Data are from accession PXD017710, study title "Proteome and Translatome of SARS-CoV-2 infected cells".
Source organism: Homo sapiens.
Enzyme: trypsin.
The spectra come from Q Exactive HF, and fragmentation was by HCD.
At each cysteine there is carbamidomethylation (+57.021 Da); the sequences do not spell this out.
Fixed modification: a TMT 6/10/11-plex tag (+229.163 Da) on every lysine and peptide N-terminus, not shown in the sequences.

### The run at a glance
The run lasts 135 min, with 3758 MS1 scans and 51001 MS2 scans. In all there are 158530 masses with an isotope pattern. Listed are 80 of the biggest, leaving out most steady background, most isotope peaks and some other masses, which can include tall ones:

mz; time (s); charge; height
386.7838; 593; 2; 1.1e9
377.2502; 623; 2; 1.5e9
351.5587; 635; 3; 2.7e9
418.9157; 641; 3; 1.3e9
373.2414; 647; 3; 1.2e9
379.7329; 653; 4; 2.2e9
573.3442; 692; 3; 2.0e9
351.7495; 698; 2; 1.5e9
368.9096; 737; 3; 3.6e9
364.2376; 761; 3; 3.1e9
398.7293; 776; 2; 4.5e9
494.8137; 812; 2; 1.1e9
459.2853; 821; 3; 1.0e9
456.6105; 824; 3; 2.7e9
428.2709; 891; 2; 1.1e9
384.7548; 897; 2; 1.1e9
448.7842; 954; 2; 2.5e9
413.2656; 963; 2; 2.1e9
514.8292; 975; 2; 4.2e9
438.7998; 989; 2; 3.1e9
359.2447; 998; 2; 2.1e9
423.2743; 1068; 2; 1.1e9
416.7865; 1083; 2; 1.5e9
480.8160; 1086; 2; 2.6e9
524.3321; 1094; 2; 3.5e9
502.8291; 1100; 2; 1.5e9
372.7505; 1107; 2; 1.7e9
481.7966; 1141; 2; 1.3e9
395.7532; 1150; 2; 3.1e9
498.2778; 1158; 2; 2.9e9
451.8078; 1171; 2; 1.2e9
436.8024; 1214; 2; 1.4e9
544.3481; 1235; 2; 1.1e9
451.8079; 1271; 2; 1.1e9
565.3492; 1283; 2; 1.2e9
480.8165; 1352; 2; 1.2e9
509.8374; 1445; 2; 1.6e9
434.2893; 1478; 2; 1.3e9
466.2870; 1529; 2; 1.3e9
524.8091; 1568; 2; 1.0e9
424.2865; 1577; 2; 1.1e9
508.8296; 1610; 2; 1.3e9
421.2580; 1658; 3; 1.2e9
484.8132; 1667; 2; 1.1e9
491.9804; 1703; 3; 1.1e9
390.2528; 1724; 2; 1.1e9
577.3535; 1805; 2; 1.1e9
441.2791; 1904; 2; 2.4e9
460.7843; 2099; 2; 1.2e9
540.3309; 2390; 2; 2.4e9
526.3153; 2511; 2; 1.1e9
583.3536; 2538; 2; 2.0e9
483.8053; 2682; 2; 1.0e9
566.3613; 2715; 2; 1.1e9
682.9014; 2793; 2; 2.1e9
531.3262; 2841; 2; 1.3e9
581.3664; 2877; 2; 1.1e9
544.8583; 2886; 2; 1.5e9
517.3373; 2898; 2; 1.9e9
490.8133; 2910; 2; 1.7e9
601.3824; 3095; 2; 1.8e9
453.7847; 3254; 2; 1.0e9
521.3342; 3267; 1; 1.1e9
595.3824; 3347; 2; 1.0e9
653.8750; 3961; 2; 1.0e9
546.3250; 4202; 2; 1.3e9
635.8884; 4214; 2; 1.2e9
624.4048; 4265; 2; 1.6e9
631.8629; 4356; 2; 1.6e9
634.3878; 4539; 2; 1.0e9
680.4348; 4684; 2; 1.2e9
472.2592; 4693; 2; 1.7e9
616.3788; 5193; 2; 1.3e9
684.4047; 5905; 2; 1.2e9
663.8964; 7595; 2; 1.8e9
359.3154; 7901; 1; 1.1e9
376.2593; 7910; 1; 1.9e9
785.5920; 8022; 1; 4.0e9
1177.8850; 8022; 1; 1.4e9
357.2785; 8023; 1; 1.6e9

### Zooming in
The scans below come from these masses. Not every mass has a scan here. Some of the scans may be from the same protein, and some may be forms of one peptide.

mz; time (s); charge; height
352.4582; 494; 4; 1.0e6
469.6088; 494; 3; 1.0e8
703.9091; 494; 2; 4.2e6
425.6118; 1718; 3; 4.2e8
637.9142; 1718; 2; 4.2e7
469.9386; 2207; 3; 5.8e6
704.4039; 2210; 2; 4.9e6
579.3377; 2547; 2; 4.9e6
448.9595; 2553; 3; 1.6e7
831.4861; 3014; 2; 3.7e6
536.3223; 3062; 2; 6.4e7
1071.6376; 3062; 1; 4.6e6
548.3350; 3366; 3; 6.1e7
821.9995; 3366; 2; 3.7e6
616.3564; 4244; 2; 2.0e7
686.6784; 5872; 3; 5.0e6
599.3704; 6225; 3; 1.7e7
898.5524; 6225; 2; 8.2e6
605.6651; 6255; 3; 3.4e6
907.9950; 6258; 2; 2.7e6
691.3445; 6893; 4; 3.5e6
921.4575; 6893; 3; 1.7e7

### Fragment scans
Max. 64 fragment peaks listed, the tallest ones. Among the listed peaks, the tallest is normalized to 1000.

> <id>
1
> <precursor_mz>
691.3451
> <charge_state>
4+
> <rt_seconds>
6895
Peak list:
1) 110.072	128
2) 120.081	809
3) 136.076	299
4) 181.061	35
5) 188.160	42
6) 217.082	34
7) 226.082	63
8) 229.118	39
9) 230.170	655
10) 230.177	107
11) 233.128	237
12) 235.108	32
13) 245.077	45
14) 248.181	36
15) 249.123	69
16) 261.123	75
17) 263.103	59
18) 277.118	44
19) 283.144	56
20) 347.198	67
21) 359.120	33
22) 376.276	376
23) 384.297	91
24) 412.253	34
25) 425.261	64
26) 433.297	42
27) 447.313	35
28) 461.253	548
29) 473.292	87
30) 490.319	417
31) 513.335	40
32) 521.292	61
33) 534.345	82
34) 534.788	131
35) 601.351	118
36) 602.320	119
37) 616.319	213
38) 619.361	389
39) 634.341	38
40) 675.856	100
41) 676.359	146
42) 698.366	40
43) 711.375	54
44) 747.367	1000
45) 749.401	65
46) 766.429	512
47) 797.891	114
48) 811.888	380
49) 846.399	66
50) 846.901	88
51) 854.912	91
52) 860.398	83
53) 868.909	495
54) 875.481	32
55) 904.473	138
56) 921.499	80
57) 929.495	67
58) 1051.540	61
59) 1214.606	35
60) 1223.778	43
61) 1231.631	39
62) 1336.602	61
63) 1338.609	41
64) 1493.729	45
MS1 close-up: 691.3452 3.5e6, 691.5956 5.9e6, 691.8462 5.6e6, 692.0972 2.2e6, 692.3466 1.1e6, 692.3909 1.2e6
Identified fragments: y1 +K 376.276, y2 +N 490.319, y3 +E 619.361, y4 +F 766.429, y5 +Y 929.495, b4++ 347.198, b6 +ID 921.499, b6++ 461.253, b7++ +F 534.788, b8 +Y 1231.631, b8++ 616.319, b10 +FD 1493.729, b10++ 747.367, b11++ +E 811.888, b12++ +N 868.909, y2-NH3 473.292, y3-H2O 601.351, y4-NH3 749.401, b4-NH3 676.359, b6-NH3 904.473, b7-NH3 1051.540, b8-NH3 1214.606, b12-NH3++ 860.398, int(DE-CO) 217.082, int(ID) 229.118, int(PY-CO) 233.128, int(DF-CO) 235.108, int(DE) 245.077, int(FE-CO) 249.123, int(PY) 261.123, int(DF) 263.103, int(FE) 277.118, int(DEN) 359.120, immonium F 120.081, immonium Y 136.076, whole tag 230.170
Sequence: SGYRIDFYFDENPYFENK (prob. 0.99)
From: Protein SET (SET, Q01105) (or a close relative)

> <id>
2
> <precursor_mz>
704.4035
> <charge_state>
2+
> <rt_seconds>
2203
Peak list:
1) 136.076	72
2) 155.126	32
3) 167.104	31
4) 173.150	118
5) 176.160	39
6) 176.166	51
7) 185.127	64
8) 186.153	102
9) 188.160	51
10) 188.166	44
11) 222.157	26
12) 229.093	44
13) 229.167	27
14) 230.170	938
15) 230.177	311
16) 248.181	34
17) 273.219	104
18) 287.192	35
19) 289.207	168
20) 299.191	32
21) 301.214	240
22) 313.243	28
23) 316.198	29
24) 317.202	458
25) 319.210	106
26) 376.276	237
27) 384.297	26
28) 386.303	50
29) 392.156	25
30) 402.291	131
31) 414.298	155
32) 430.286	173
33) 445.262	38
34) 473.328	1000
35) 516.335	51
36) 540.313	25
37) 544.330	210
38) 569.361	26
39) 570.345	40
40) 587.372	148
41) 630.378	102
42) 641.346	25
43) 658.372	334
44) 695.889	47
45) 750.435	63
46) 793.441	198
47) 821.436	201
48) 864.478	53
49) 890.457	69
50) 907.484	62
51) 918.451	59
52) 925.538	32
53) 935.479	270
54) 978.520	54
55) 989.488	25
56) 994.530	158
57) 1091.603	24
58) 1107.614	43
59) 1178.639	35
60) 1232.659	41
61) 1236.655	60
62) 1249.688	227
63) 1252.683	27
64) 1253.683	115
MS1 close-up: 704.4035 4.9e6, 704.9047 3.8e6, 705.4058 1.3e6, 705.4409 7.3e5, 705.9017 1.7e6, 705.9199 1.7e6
Identified fragments: y1 +K 376.276, y2 +P 473.328, y3 +N 587.372, y4 +Y 750.435, y5 +N 864.478, y6 +N 978.520, y7 +I 1091.603, b1 +S 317.202, b2 +I 430.286, b3 +N 544.330, b4 +N 658.372, b5 +Y 821.436, b6 +N 935.479, y3-H2O 569.361, y3-NH3 570.345, b4-NH3 641.346, b6-NH3 918.451, a1 289.207, a2 402.291, a3 516.335, a4 630.378, a5 793.441, a6 907.484, p-NH3++ 695.889, int(NN) 229.093, int(NNY) 392.156, immonium Y 136.076, whole tag 230.170
Sequence: SINNYNPK (prob. 0.99)
From: YTH domain-containing family protein 2 (YTHDF2, Q9Y5A9)

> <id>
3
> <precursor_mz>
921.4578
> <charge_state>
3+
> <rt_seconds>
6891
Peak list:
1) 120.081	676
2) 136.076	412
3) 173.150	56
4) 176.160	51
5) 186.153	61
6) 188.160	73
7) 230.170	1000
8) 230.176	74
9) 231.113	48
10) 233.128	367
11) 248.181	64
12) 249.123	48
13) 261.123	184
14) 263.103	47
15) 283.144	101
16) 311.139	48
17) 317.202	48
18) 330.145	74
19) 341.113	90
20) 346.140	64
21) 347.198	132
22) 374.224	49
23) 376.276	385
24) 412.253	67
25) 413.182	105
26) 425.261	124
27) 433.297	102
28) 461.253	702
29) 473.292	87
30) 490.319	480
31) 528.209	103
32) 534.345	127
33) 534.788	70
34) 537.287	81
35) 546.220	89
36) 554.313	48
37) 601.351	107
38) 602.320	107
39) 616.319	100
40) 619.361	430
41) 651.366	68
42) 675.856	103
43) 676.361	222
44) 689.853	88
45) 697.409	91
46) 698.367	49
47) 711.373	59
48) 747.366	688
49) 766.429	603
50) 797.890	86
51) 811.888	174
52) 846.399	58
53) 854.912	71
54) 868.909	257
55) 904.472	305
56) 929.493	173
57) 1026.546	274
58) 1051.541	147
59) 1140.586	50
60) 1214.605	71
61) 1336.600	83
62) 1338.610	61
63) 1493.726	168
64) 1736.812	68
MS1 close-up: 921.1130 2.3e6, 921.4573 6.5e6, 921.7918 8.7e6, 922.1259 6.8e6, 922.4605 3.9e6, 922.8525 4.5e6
Same neutral mass as scan 1, at another charge and at about the same time. Shared peaks include that scan's b10++, b11++, b12++, y1, y2, y3, y4 and y5.
Identified fragments: y1 +K 376.276, y2 +N 490.319, y3 +E 619.361, y4 +F 766.429, y5 +Y 929.493, y6 +P 1026.546, y7 +N 1140.586, b1 +S 317.202, b2 +G 374.224, b3 +Y 537.287, b4++ +R 347.198, b6++ +ID 461.253, b7++ +F 534.788, b8++ +Y 616.319, b9++ +F 689.853, b10 +D 1493.726, b10++ 747.366, b11++ +E 811.888, b12 +N 1736.812, b12++ 868.909, y2-NH3 473.292, y3-H2O 601.351, b4-NH3 676.361, b6-NH3 904.472, b7-NH3 1051.541, b8-NH3 1214.605, int(PY-CO) 233.128, int(PY) 261.123, int(DF) 263.103, int(FY-CO) 283.144, int(FY) 311.139, immonium F 120.081, immonium Y 136.076, whole tag 230.170
Sequence: SGYRIDFYFDENPYFENK (prob. 0.99)
From: Protein SET (SET, Q01105) (or a close relative)

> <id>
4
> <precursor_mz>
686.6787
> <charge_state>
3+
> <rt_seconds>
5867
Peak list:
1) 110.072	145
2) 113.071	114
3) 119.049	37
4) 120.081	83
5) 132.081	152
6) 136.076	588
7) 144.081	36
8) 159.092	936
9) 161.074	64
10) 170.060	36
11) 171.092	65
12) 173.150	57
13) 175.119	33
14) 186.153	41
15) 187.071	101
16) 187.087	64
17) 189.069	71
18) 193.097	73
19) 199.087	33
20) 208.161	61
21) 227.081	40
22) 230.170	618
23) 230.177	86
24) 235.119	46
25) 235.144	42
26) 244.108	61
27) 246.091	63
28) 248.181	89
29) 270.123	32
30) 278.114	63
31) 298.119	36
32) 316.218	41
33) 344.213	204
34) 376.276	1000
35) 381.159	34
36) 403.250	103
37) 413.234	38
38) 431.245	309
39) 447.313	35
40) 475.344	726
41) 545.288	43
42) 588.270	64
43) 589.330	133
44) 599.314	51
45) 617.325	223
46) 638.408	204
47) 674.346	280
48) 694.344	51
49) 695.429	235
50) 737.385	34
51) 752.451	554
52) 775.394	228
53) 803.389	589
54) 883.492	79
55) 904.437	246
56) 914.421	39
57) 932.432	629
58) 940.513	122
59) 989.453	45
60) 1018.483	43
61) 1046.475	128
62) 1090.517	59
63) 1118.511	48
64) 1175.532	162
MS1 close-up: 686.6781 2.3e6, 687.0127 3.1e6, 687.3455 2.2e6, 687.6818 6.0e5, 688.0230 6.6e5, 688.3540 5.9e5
Identified fragments: y1 +K 376.276, y2 +V 475.344, y3 +Y 638.408, y4 +G 695.429, y5 +G 752.451, y6 +M 883.492, y7 +G 940.513, b1 +N 344.213, b2 +S 431.245, b3 +W 617.325, b4 +G 674.346, b5 +E 803.389, b6 +E 932.432, b7 +W 1118.511, b8 +G 1175.532, b2-H2O 413.234, b3-H2O 599.314, b6-H2O 914.421, a1 316.218, a2 403.250, a3 589.330, a5 775.394, a6 904.437, a7 1090.517, int(GM-CO) 161.074, int(GE) 187.071, int(GM) 189.069, int(WG) 244.108, int(GMG) 246.091, int(GGY) 278.114, immonium Y 136.076, immonium W 159.092, whole tag 230.170
Sequence: NSWGEEWGMGGYVK (prob. 0.99)
From: Procathepsin L (CTSL, P07711)

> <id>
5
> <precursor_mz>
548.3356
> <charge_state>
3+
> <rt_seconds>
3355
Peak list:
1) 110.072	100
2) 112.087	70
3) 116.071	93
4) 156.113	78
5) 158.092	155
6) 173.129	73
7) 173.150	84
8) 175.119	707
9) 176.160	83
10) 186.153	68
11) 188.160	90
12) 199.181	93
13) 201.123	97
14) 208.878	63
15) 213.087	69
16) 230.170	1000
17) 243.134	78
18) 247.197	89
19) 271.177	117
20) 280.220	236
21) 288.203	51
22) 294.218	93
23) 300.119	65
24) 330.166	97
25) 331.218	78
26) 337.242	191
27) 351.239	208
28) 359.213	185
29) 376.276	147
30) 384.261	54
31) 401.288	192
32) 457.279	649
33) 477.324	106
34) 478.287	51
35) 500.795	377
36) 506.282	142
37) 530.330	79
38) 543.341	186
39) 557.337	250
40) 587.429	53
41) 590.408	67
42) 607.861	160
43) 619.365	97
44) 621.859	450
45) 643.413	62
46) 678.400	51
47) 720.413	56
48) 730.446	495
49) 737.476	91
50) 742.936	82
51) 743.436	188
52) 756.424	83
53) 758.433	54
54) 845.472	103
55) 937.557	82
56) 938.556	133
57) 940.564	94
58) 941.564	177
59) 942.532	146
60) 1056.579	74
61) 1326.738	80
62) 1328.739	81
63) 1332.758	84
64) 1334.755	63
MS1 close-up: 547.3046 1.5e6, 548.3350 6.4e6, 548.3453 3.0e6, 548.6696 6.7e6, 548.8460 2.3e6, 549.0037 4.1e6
Identified fragments: y1 +R 175.119, y2 +I 288.203, y3 +L 401.288, y4 +E 530.330, y5 +L 643.413, y6 +S 730.446, y7 +D 845.472, y8 +P 942.532, b1 +K 587.429, b1++ 294.218, b2++ +N 351.239, b4++ +PD 457.279, b5++ +S 500.795, b6++ +L 557.337, b7++ +E 621.859, b8++ +L 678.400, y1-NH3 158.092, y2-NH3 271.177, y3-NH3 384.261, int(SL-CO) 173.129, int(SL) 201.123, int(PD) 213.087, int(LE) 243.134, int(PDS) 300.119, int(SLE) 330.166, immonium R-NH3 112.087, whole tag 230.170
Sequence: KNPDSLELIR (prob. 0.99)
From: Argininosuccinate lyase (ASL, P04424)

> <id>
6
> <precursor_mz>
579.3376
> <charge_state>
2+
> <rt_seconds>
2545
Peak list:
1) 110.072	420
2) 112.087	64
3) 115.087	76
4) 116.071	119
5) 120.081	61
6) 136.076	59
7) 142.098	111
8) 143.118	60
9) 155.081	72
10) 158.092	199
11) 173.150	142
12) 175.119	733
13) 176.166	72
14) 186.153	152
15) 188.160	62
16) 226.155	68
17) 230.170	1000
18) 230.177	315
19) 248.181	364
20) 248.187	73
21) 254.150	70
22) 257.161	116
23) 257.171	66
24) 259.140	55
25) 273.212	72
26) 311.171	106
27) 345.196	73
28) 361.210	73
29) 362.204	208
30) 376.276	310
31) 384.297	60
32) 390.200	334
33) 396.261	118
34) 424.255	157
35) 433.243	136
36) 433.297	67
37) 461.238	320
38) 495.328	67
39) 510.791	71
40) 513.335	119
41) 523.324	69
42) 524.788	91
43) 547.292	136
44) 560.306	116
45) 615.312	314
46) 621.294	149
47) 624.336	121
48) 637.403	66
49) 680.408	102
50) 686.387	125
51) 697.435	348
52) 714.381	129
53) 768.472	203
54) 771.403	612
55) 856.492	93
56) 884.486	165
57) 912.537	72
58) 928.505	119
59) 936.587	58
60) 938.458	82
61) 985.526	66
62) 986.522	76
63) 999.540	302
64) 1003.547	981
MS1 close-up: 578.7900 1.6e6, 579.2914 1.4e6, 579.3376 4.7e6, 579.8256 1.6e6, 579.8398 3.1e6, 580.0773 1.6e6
Identified fragments: y1 +R 175.119, y7 697.435, y8 +A 768.472, b1 +C 390.200, b2 +A 461.238, b4 +PG 615.312, b5 +V 714.381, b6 +G 771.403, b7 +L 884.486, y1-NH3 158.092, y2-NH3 257.161, y7-NH3 680.408, a1 362.204, a2 433.243, a5 686.387, a7 856.492, int(PGV) 254.150, int(PGVG) 311.171, int(PGVGL) 424.255, int(PGVGLV) 523.324, immonium R-NH3 112.087, whole tag 230.170
Sequence: CAPGVGLVR (prob. 0.99)
From: CCN family member 1 (CCN1, O00622)

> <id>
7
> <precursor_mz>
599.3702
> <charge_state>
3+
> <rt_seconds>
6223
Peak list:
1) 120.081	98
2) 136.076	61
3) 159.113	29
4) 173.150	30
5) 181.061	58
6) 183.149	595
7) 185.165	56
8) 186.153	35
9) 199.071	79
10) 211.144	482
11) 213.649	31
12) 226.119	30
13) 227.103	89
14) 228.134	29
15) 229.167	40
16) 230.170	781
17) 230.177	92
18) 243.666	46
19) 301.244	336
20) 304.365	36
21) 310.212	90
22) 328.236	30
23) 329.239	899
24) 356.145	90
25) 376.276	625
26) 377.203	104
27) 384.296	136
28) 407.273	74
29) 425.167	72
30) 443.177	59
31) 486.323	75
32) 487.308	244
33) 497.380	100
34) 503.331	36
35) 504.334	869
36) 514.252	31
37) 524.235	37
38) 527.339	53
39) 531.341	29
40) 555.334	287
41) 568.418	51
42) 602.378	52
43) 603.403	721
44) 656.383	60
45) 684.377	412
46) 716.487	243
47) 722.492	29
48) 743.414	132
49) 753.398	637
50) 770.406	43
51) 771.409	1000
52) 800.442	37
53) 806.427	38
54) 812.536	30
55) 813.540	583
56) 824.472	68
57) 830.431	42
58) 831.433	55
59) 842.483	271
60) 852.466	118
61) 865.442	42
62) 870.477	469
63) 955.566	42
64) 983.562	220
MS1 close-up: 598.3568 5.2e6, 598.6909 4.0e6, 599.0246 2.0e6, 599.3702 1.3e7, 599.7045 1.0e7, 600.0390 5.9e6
Identified fragments: y1 +K 376.276, y2 +Q 504.334, y3 +V 603.403, y4 +L 716.487, y5 +P 813.540, y5++ 407.273, b1 +V 329.239, b3 +PE 555.334, b4 +E 684.377, b5 +S 771.409, b6 +V 870.477, b7 +L 983.562, y2-H2O 486.323, y2-NH3 487.308, b5-H2O 753.398, b6-H2O 852.466, a1 301.244, a3 527.339, a4 656.383, a5 743.414, a6 842.483, a7 955.566, int(LP-CO) 183.149, int(LP) 211.144, int(PE) 227.103, int(VQ) 228.134, int(VLP) 310.212, int(PEE) 356.145, int(PEES) 443.177, whole tag 230.170
Sequence: VPEESVLPLVQK (prob. 0.99)
From: Apoptotic chromatin condensation inducer in the nucleus (ACIN1, Q9UKV3)

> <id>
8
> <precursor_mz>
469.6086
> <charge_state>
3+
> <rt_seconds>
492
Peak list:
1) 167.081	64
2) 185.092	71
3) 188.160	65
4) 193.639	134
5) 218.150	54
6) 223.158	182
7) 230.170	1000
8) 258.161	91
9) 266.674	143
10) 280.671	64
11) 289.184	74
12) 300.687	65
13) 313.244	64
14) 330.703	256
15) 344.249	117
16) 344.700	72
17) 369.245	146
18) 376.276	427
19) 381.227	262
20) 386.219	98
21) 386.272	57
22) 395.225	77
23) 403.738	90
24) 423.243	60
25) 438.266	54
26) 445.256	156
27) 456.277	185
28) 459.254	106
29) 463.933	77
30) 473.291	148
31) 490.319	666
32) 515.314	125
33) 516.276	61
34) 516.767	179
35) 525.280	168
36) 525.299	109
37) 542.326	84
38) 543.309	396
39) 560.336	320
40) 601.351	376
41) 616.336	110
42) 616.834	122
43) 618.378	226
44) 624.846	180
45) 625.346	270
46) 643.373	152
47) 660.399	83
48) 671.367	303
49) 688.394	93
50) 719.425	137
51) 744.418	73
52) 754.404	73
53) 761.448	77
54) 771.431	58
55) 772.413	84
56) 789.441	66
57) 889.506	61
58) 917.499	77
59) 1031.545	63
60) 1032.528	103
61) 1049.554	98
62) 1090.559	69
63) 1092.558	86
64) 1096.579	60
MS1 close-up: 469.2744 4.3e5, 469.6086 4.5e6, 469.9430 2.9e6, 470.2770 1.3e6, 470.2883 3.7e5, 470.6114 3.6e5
Identified fragments: y1 +K 376.276, y2 +N 490.319, y3 +Q 618.378, y4 +T 719.425, b1 +R 386.272, b1++ 193.639, b3 +SS 560.336, b3++ 280.671, b4 +Q 688.394, b4++ 344.700, b5 +T 789.441, b5++ 395.225, b6 +Q 917.499, b6++ 459.254, b7 +N 1031.545, b7++ 516.276, y2-NH3 473.291, y3-NH3 601.351, b2-NH3 456.277, b3-H2O 542.326, b3-NH3 543.309, b4-NH3 671.367, b5-H2O 771.431, b5-NH3 772.413, b5-H2O++ 386.219, a4 660.399, a5 761.448, a6 889.506, p-NH3+++ 463.933, whole tag 230.170
Sequence: RSSQTQNK (prob. 0.99)
From: Protein SET (SET, Q01105) (or a close relative)

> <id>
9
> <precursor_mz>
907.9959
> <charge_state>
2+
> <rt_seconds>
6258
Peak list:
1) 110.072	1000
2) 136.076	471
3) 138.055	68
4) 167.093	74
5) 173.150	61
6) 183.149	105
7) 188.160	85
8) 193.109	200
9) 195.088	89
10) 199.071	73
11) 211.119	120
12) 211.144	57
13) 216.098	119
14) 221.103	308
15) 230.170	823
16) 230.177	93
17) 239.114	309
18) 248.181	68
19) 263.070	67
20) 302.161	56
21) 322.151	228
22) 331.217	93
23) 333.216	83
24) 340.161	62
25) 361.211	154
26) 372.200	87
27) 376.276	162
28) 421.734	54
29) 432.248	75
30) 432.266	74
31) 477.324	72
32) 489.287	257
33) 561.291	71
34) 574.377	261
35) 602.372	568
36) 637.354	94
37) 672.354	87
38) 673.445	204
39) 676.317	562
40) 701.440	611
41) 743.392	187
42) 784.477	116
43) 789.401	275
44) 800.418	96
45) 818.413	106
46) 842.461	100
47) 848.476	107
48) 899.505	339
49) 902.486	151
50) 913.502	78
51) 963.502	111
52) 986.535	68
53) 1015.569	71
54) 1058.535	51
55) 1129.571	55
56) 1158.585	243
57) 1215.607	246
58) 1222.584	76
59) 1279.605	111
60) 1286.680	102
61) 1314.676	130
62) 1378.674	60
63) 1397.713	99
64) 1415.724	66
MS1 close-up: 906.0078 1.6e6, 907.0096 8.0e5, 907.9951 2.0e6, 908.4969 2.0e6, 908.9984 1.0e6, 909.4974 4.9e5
Identified fragments: y1 +K 376.276, y2 +T 477.324, y3 +C 637.354, y4 +Y 800.418, y5 +L 913.502, b1 +M 361.211, b2 +A 432.248, b3 +E 561.291, b4 +D 676.317, b5 +L 789.401, b6 +I 902.486, b7 +L 1015.569, a1 333.216, immonium Y 136.076, whole tag 230.170
Sequence: MAEDLILYCTK (prob. 0.99)
From: Argininosuccinate lyase (ASL, P04424)

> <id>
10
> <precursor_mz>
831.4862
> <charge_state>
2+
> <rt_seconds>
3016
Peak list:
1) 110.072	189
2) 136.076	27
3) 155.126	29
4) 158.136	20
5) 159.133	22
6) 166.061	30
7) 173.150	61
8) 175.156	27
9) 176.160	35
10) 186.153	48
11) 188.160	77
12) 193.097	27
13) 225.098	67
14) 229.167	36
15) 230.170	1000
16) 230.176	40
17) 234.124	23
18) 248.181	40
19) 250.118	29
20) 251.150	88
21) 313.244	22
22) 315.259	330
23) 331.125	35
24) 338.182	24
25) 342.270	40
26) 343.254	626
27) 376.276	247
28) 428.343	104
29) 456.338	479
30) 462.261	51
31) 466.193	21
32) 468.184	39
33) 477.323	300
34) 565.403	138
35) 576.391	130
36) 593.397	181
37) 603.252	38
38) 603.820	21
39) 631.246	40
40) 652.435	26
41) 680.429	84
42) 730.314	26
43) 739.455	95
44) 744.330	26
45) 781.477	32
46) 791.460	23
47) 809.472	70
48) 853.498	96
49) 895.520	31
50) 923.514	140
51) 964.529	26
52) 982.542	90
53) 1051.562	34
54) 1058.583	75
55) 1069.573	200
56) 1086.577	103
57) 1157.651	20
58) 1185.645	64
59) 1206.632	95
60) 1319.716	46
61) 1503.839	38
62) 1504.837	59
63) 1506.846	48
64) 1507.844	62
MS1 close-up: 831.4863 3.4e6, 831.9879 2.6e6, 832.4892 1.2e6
Identified fragments: y1 +K 376.276, y2 +T 477.323, y3 +V 576.391, y4 +Y 739.455, y5 +N 853.498, y6 +E 982.542, y7 +S 1069.573, y8 +H 1206.632, y8++ 603.820, y9 +L 1319.716, b1 +L 343.254, b2 +L 456.338, b3 +H 593.397, b4 +S 680.429, b5 +E 809.472, b6 +N 923.514, b6++ 462.261, b7 +Y 1086.577, b8 +V 1185.645, y6-H2O 964.529, y7-H2O 1051.562, b5-H2O 791.460, a1 315.259, a2 428.343, a3 565.403, a4 652.435, a5 781.477, a6 895.520, a7 1058.583, a8 1157.651, int(HS) 225.098, int(LH) 251.150, int(SEN) 331.125, int(LHS) 338.182, int(HSEN) 468.184, immonium H 110.072, immonium Y 136.076, whole tag 230.170
Sequence: LLHSENYVTK (prob. 0.99)
From: Calcium-binding protein 39 (CAB39, Q9Y376)

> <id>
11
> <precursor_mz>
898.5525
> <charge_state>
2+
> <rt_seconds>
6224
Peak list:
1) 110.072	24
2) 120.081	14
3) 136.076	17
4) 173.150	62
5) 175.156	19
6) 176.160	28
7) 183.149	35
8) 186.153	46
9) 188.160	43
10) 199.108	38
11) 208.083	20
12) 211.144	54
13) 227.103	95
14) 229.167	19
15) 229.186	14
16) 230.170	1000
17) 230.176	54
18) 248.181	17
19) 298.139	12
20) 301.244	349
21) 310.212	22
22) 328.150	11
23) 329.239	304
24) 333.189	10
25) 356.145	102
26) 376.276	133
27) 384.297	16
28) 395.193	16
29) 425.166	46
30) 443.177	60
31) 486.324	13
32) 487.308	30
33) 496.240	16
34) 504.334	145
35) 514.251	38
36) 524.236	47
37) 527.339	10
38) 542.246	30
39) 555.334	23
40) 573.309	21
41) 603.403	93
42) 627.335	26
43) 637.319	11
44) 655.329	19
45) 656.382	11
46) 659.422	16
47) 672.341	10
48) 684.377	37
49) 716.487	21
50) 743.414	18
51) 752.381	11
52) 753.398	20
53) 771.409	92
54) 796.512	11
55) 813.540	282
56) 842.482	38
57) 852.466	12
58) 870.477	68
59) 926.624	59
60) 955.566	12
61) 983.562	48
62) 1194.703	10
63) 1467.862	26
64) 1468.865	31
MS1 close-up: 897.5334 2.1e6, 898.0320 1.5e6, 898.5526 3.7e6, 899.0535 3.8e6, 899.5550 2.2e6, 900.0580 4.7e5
The same neutral mass as scan 7, at another charge and at about the same time. Recurring here: scan 7's b5, b6, b7, y1, y2, y3, y4 and y5.
Identified fragments: y1 +K 376.276, y2 +Q 504.334, y3 +V 603.403, y4 +L 716.487, y5 +P 813.540, y6 +L 926.624, y11 1467.862, b1 +V 329.239, b3 +PE 555.334, b4 +E 684.377, b5 +S 771.409, b6 +V 870.477, b7 +L 983.562, y2-H2O 486.324, y2-NH3 487.308, y5-NH3 796.512, b5-H2O 753.398, b6-H2O 852.466, a1 301.244, a3 527.339, a4 656.382, a5 743.414, a6 842.482, a7 955.566, int(LP-CO) 183.149, int(PE-CO) 199.108, int(LP) 211.144, int(PE) 227.103, int(VLP) 310.212, int(PEE) 356.145, int(PEES) 443.177, int(PEESV) 542.246, int(PEESVL) 655.329, whole tag 230.170, y11 13C 1468.865
Sequence: VPEESVLPLVQK (prob. 0.99)
From: Apoptotic chromatin condensation inducer in the nucleus (ACIN1, Q9UKV3)

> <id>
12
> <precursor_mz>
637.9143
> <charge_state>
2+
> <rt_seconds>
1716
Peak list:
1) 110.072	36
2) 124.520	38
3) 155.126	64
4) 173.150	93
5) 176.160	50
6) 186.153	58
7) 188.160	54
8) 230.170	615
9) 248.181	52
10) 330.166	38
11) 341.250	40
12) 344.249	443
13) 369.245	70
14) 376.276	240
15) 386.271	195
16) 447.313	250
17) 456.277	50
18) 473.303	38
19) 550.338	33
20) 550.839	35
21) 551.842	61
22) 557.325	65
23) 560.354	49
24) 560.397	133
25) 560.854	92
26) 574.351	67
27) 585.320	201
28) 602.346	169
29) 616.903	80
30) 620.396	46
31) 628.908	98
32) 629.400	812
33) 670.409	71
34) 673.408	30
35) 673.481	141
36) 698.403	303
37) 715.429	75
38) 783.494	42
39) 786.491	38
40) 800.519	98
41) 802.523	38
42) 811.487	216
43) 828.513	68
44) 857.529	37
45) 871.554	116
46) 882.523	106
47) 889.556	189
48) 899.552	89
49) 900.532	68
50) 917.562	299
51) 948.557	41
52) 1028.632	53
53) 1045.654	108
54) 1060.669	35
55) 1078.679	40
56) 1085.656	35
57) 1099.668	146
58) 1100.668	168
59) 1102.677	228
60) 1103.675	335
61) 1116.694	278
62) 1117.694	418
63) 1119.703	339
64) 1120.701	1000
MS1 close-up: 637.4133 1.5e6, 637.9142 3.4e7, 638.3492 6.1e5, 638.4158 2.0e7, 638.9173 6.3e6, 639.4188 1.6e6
Identified fragments: y1 +K 376.276, y2 +A 447.313, y3 +I 560.397, y4 +L 673.481, y5 +E 802.523, y6 +S 889.556, b1 +R 386.271, b2 +S 473.303, b3 +E 602.346, b4 +L 715.429, b5 +I 828.513, b6 +A 899.552, b2-NH3 456.277, b3-NH3 585.320, b4-NH3 698.403, b5-NH3 811.487, b6-NH3 882.523, a3 574.351, a5 800.519, a6 871.554, p-H2O++ 628.908, p-NH3++ 629.400, int(SEL) 330.166, whole tag 230.170
Sequence: RSELIAK (prob. 0.99)
From: Protein SET (SET, Q01105) (or a close relative)

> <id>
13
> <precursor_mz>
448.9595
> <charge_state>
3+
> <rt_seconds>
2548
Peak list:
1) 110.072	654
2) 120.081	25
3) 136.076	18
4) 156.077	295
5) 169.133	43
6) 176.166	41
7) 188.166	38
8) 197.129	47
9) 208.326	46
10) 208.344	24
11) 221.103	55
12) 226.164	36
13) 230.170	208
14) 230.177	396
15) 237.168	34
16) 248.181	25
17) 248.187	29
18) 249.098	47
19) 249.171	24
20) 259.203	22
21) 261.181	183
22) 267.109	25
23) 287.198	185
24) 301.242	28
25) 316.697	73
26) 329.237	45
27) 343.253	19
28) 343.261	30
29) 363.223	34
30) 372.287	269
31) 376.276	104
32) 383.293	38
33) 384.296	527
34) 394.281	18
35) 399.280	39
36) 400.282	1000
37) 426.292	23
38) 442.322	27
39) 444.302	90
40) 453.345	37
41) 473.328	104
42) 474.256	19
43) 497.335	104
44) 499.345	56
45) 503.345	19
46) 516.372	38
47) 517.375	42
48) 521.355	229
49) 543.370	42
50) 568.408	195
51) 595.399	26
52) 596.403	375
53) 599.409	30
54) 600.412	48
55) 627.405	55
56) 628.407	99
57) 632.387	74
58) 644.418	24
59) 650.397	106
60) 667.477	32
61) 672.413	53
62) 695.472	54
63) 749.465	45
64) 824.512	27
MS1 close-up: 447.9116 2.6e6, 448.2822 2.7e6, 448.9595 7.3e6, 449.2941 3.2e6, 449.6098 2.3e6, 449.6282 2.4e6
Identified fragments: none
Sequence: not identified

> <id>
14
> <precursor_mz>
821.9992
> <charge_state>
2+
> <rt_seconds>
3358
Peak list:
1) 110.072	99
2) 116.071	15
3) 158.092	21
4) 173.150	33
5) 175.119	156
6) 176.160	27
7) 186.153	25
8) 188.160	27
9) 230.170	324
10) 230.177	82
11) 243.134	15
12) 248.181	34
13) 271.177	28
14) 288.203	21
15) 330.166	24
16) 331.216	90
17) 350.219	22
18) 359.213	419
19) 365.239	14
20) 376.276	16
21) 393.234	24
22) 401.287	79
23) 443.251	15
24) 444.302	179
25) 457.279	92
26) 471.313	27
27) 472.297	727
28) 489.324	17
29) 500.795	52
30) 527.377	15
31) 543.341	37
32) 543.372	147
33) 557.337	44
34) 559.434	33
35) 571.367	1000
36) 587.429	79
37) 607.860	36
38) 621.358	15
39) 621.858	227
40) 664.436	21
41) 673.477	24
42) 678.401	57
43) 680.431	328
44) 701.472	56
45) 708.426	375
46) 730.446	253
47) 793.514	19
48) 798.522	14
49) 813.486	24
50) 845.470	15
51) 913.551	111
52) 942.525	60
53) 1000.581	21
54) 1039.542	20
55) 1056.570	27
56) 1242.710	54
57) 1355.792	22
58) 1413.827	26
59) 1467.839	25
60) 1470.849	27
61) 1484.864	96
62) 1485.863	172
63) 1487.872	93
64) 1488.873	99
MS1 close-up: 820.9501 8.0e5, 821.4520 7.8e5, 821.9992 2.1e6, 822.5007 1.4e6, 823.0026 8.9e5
Same neutral mass as scan 5, in a different charge state and at about the same time. The peaks in common include scan 5's b7++, b8++, y1, y2, y3, y6, y7 and y8.
Identified fragments: y1 +R 175.119, y2 +I 288.203, y3 +L 401.287, y6 +SLE 730.446, y7 +D 845.470, y8 +P 942.525, y9 +N 1056.570, b1 +K 587.429, b2 +N 701.472, b3 +P 798.522, b4 +D 913.551, b5 +S 1000.581, b5++ 500.795, b6++ +L 557.337, b7 +E 1242.710, b7++ 621.858, b8 +L 1355.792, b8++ 678.401, y1-NH3 158.092, y2-NH3 271.177, y9-NH3 1039.542, a1 559.434, a2 673.477, p-NH3++ 813.486, int(SLE) 330.166, int(SLEL) 443.251, whole tag 230.170
Sequence: KNPDSLELIR (prob. 0.99)
From: Argininosuccinate lyase (ASL, P04424)

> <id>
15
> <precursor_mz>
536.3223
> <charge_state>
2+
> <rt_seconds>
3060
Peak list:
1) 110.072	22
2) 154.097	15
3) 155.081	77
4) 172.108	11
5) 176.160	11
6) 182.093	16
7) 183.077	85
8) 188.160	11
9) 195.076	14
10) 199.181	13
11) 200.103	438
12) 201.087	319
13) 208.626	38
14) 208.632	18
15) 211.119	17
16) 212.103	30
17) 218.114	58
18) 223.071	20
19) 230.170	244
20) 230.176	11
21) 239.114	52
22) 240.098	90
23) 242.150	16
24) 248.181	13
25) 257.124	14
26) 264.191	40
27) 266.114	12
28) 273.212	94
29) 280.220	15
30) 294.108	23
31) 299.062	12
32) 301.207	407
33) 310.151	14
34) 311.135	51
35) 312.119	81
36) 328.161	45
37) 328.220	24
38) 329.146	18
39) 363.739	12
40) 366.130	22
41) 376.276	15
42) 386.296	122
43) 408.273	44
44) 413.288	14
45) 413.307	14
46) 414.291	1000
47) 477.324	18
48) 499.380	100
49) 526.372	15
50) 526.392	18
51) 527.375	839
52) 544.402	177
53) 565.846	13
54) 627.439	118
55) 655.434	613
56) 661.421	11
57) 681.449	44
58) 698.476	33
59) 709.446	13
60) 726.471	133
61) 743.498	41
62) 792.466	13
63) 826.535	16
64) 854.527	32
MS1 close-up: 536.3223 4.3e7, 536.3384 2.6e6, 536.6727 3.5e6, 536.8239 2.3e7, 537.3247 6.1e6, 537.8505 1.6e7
Identified fragments: y2 +QA 218.114, b1 +A 301.207, b2 +L 414.291, b3 +L 527.375, b4 +Q 655.434, b5 +A 726.471, b6 +Q 854.527, y2-H2O 200.103, y2-NH3 201.087, y3-H2O 328.161, y3-NH3 329.146, b5-NH3 709.446, a1 273.212, a2 386.296, a3 499.380, a4 627.439, a5 698.476, a6 826.535, int(LQ) 242.150, int(QQ) 257.124, whole tag 230.170
Sequence: ALLQAQQA (prob. 0.99)
From: Argininosuccinate lyase (ASL, P04424)

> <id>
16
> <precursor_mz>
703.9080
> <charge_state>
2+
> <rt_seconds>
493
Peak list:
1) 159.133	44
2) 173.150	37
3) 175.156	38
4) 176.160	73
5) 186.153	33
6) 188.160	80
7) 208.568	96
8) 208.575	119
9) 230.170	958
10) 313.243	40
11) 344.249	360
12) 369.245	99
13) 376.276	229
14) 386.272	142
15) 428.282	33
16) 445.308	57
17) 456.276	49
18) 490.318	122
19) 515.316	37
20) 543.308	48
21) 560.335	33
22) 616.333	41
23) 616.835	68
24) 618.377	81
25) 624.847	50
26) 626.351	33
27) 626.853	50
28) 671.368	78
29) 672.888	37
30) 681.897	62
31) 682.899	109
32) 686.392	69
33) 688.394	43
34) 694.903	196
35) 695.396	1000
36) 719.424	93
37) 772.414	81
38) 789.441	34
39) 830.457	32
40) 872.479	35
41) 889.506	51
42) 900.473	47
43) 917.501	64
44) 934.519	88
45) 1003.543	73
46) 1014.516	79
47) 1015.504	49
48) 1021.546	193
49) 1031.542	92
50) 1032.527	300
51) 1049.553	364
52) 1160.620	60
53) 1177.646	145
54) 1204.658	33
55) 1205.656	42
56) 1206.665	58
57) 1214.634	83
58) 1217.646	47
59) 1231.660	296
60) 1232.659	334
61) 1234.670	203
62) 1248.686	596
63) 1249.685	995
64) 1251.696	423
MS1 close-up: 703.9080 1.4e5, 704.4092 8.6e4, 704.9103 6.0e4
The same neutral mass as scan 8, in a different charge state and at about the same time. Recurring here: that scan's b4, b5, b6, b7, y1, y2, y3 and y4.
Identified fragments: y1 +K 376.276, y2 +N 490.318, y3 +Q 618.377, y4 +T 719.424, y6 +SQ 934.519, y7 +S 1021.546, b1 +R 386.272, b3 +SS 560.335, b4 +Q 688.394, b5 +T 789.441, b6 +Q 917.501, b7 +N 1031.542, y5-NH3 830.457, y7-H2O 1003.543, b2-NH3 456.276, b3-NH3 543.308, b4-NH3 671.368, b5-NH3 772.414, b6-NH3 900.473, b7-NH3 1014.516, a2 445.308, a6 889.506, p-H2O++ 694.903, p-NH3++ 695.396, whole tag 230.170
Sequence: RSSQTQNK (prob. 0.99)
From: Protein SET (SET, Q01105) (or a close relative)

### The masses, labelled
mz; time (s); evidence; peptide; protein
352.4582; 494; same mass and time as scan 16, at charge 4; RSSQTQNK; SET (or a close relative)
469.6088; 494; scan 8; RSSQTQNK; SET (or a close relative)
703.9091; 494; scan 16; RSSQTQNK; SET (or a close relative)
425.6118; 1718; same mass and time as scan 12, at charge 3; RSELIAK; SET (or a close relative)
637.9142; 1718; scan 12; RSELIAK; SET (or a close relative)
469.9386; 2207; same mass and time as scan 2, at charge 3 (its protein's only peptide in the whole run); SINNYNPK; YTHDF2 (rests on one peptide)
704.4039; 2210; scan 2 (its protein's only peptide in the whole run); SINNYNPK; YTHDF2 (rests on one peptide)
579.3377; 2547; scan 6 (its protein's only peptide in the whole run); CAPGVGLVR; CCN1 (rests on one peptide)
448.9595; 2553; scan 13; unassigned; -
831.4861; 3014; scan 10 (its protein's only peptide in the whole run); LLHSENYVTK; CAB39 (rests on one peptide)
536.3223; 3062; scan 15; ALLQAQQA; ASL
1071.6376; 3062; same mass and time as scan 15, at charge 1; ALLQAQQA; ASL
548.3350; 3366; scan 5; KNPDSLELIR; ASL
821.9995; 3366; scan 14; KNPDSLELIR; ASL
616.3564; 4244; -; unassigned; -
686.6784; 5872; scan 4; NSWGEEWGMGGYVK; CTSL
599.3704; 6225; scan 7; VPEESVLPLVQK; ACIN1
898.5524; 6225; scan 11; VPEESVLPLVQK; ACIN1
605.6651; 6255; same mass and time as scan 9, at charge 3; MAEDLILYCTK; ASL
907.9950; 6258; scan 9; MAEDLILYCTK; ASL
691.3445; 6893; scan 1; SGYRIDFYFDENPYFENK; SET (or a close relative)
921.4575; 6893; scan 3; SGYRIDFYFDENPYFENK; SET (or a close relative)

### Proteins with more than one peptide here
- Scans 1, 3, 8, 12 and 16: 3 peptides of Protein SET (SET, Q01105). These scans cover residues 84-90, 133-150 and 182-189 of its 290 residues. Each could also come from a close relative.
- Scans 5, 9, 14 and 15: 3 peptides of Argininosuccinate lyase (ASL, P04424). These scans cover residues 256-266, 288-297 and 457-464 of its 464 residues.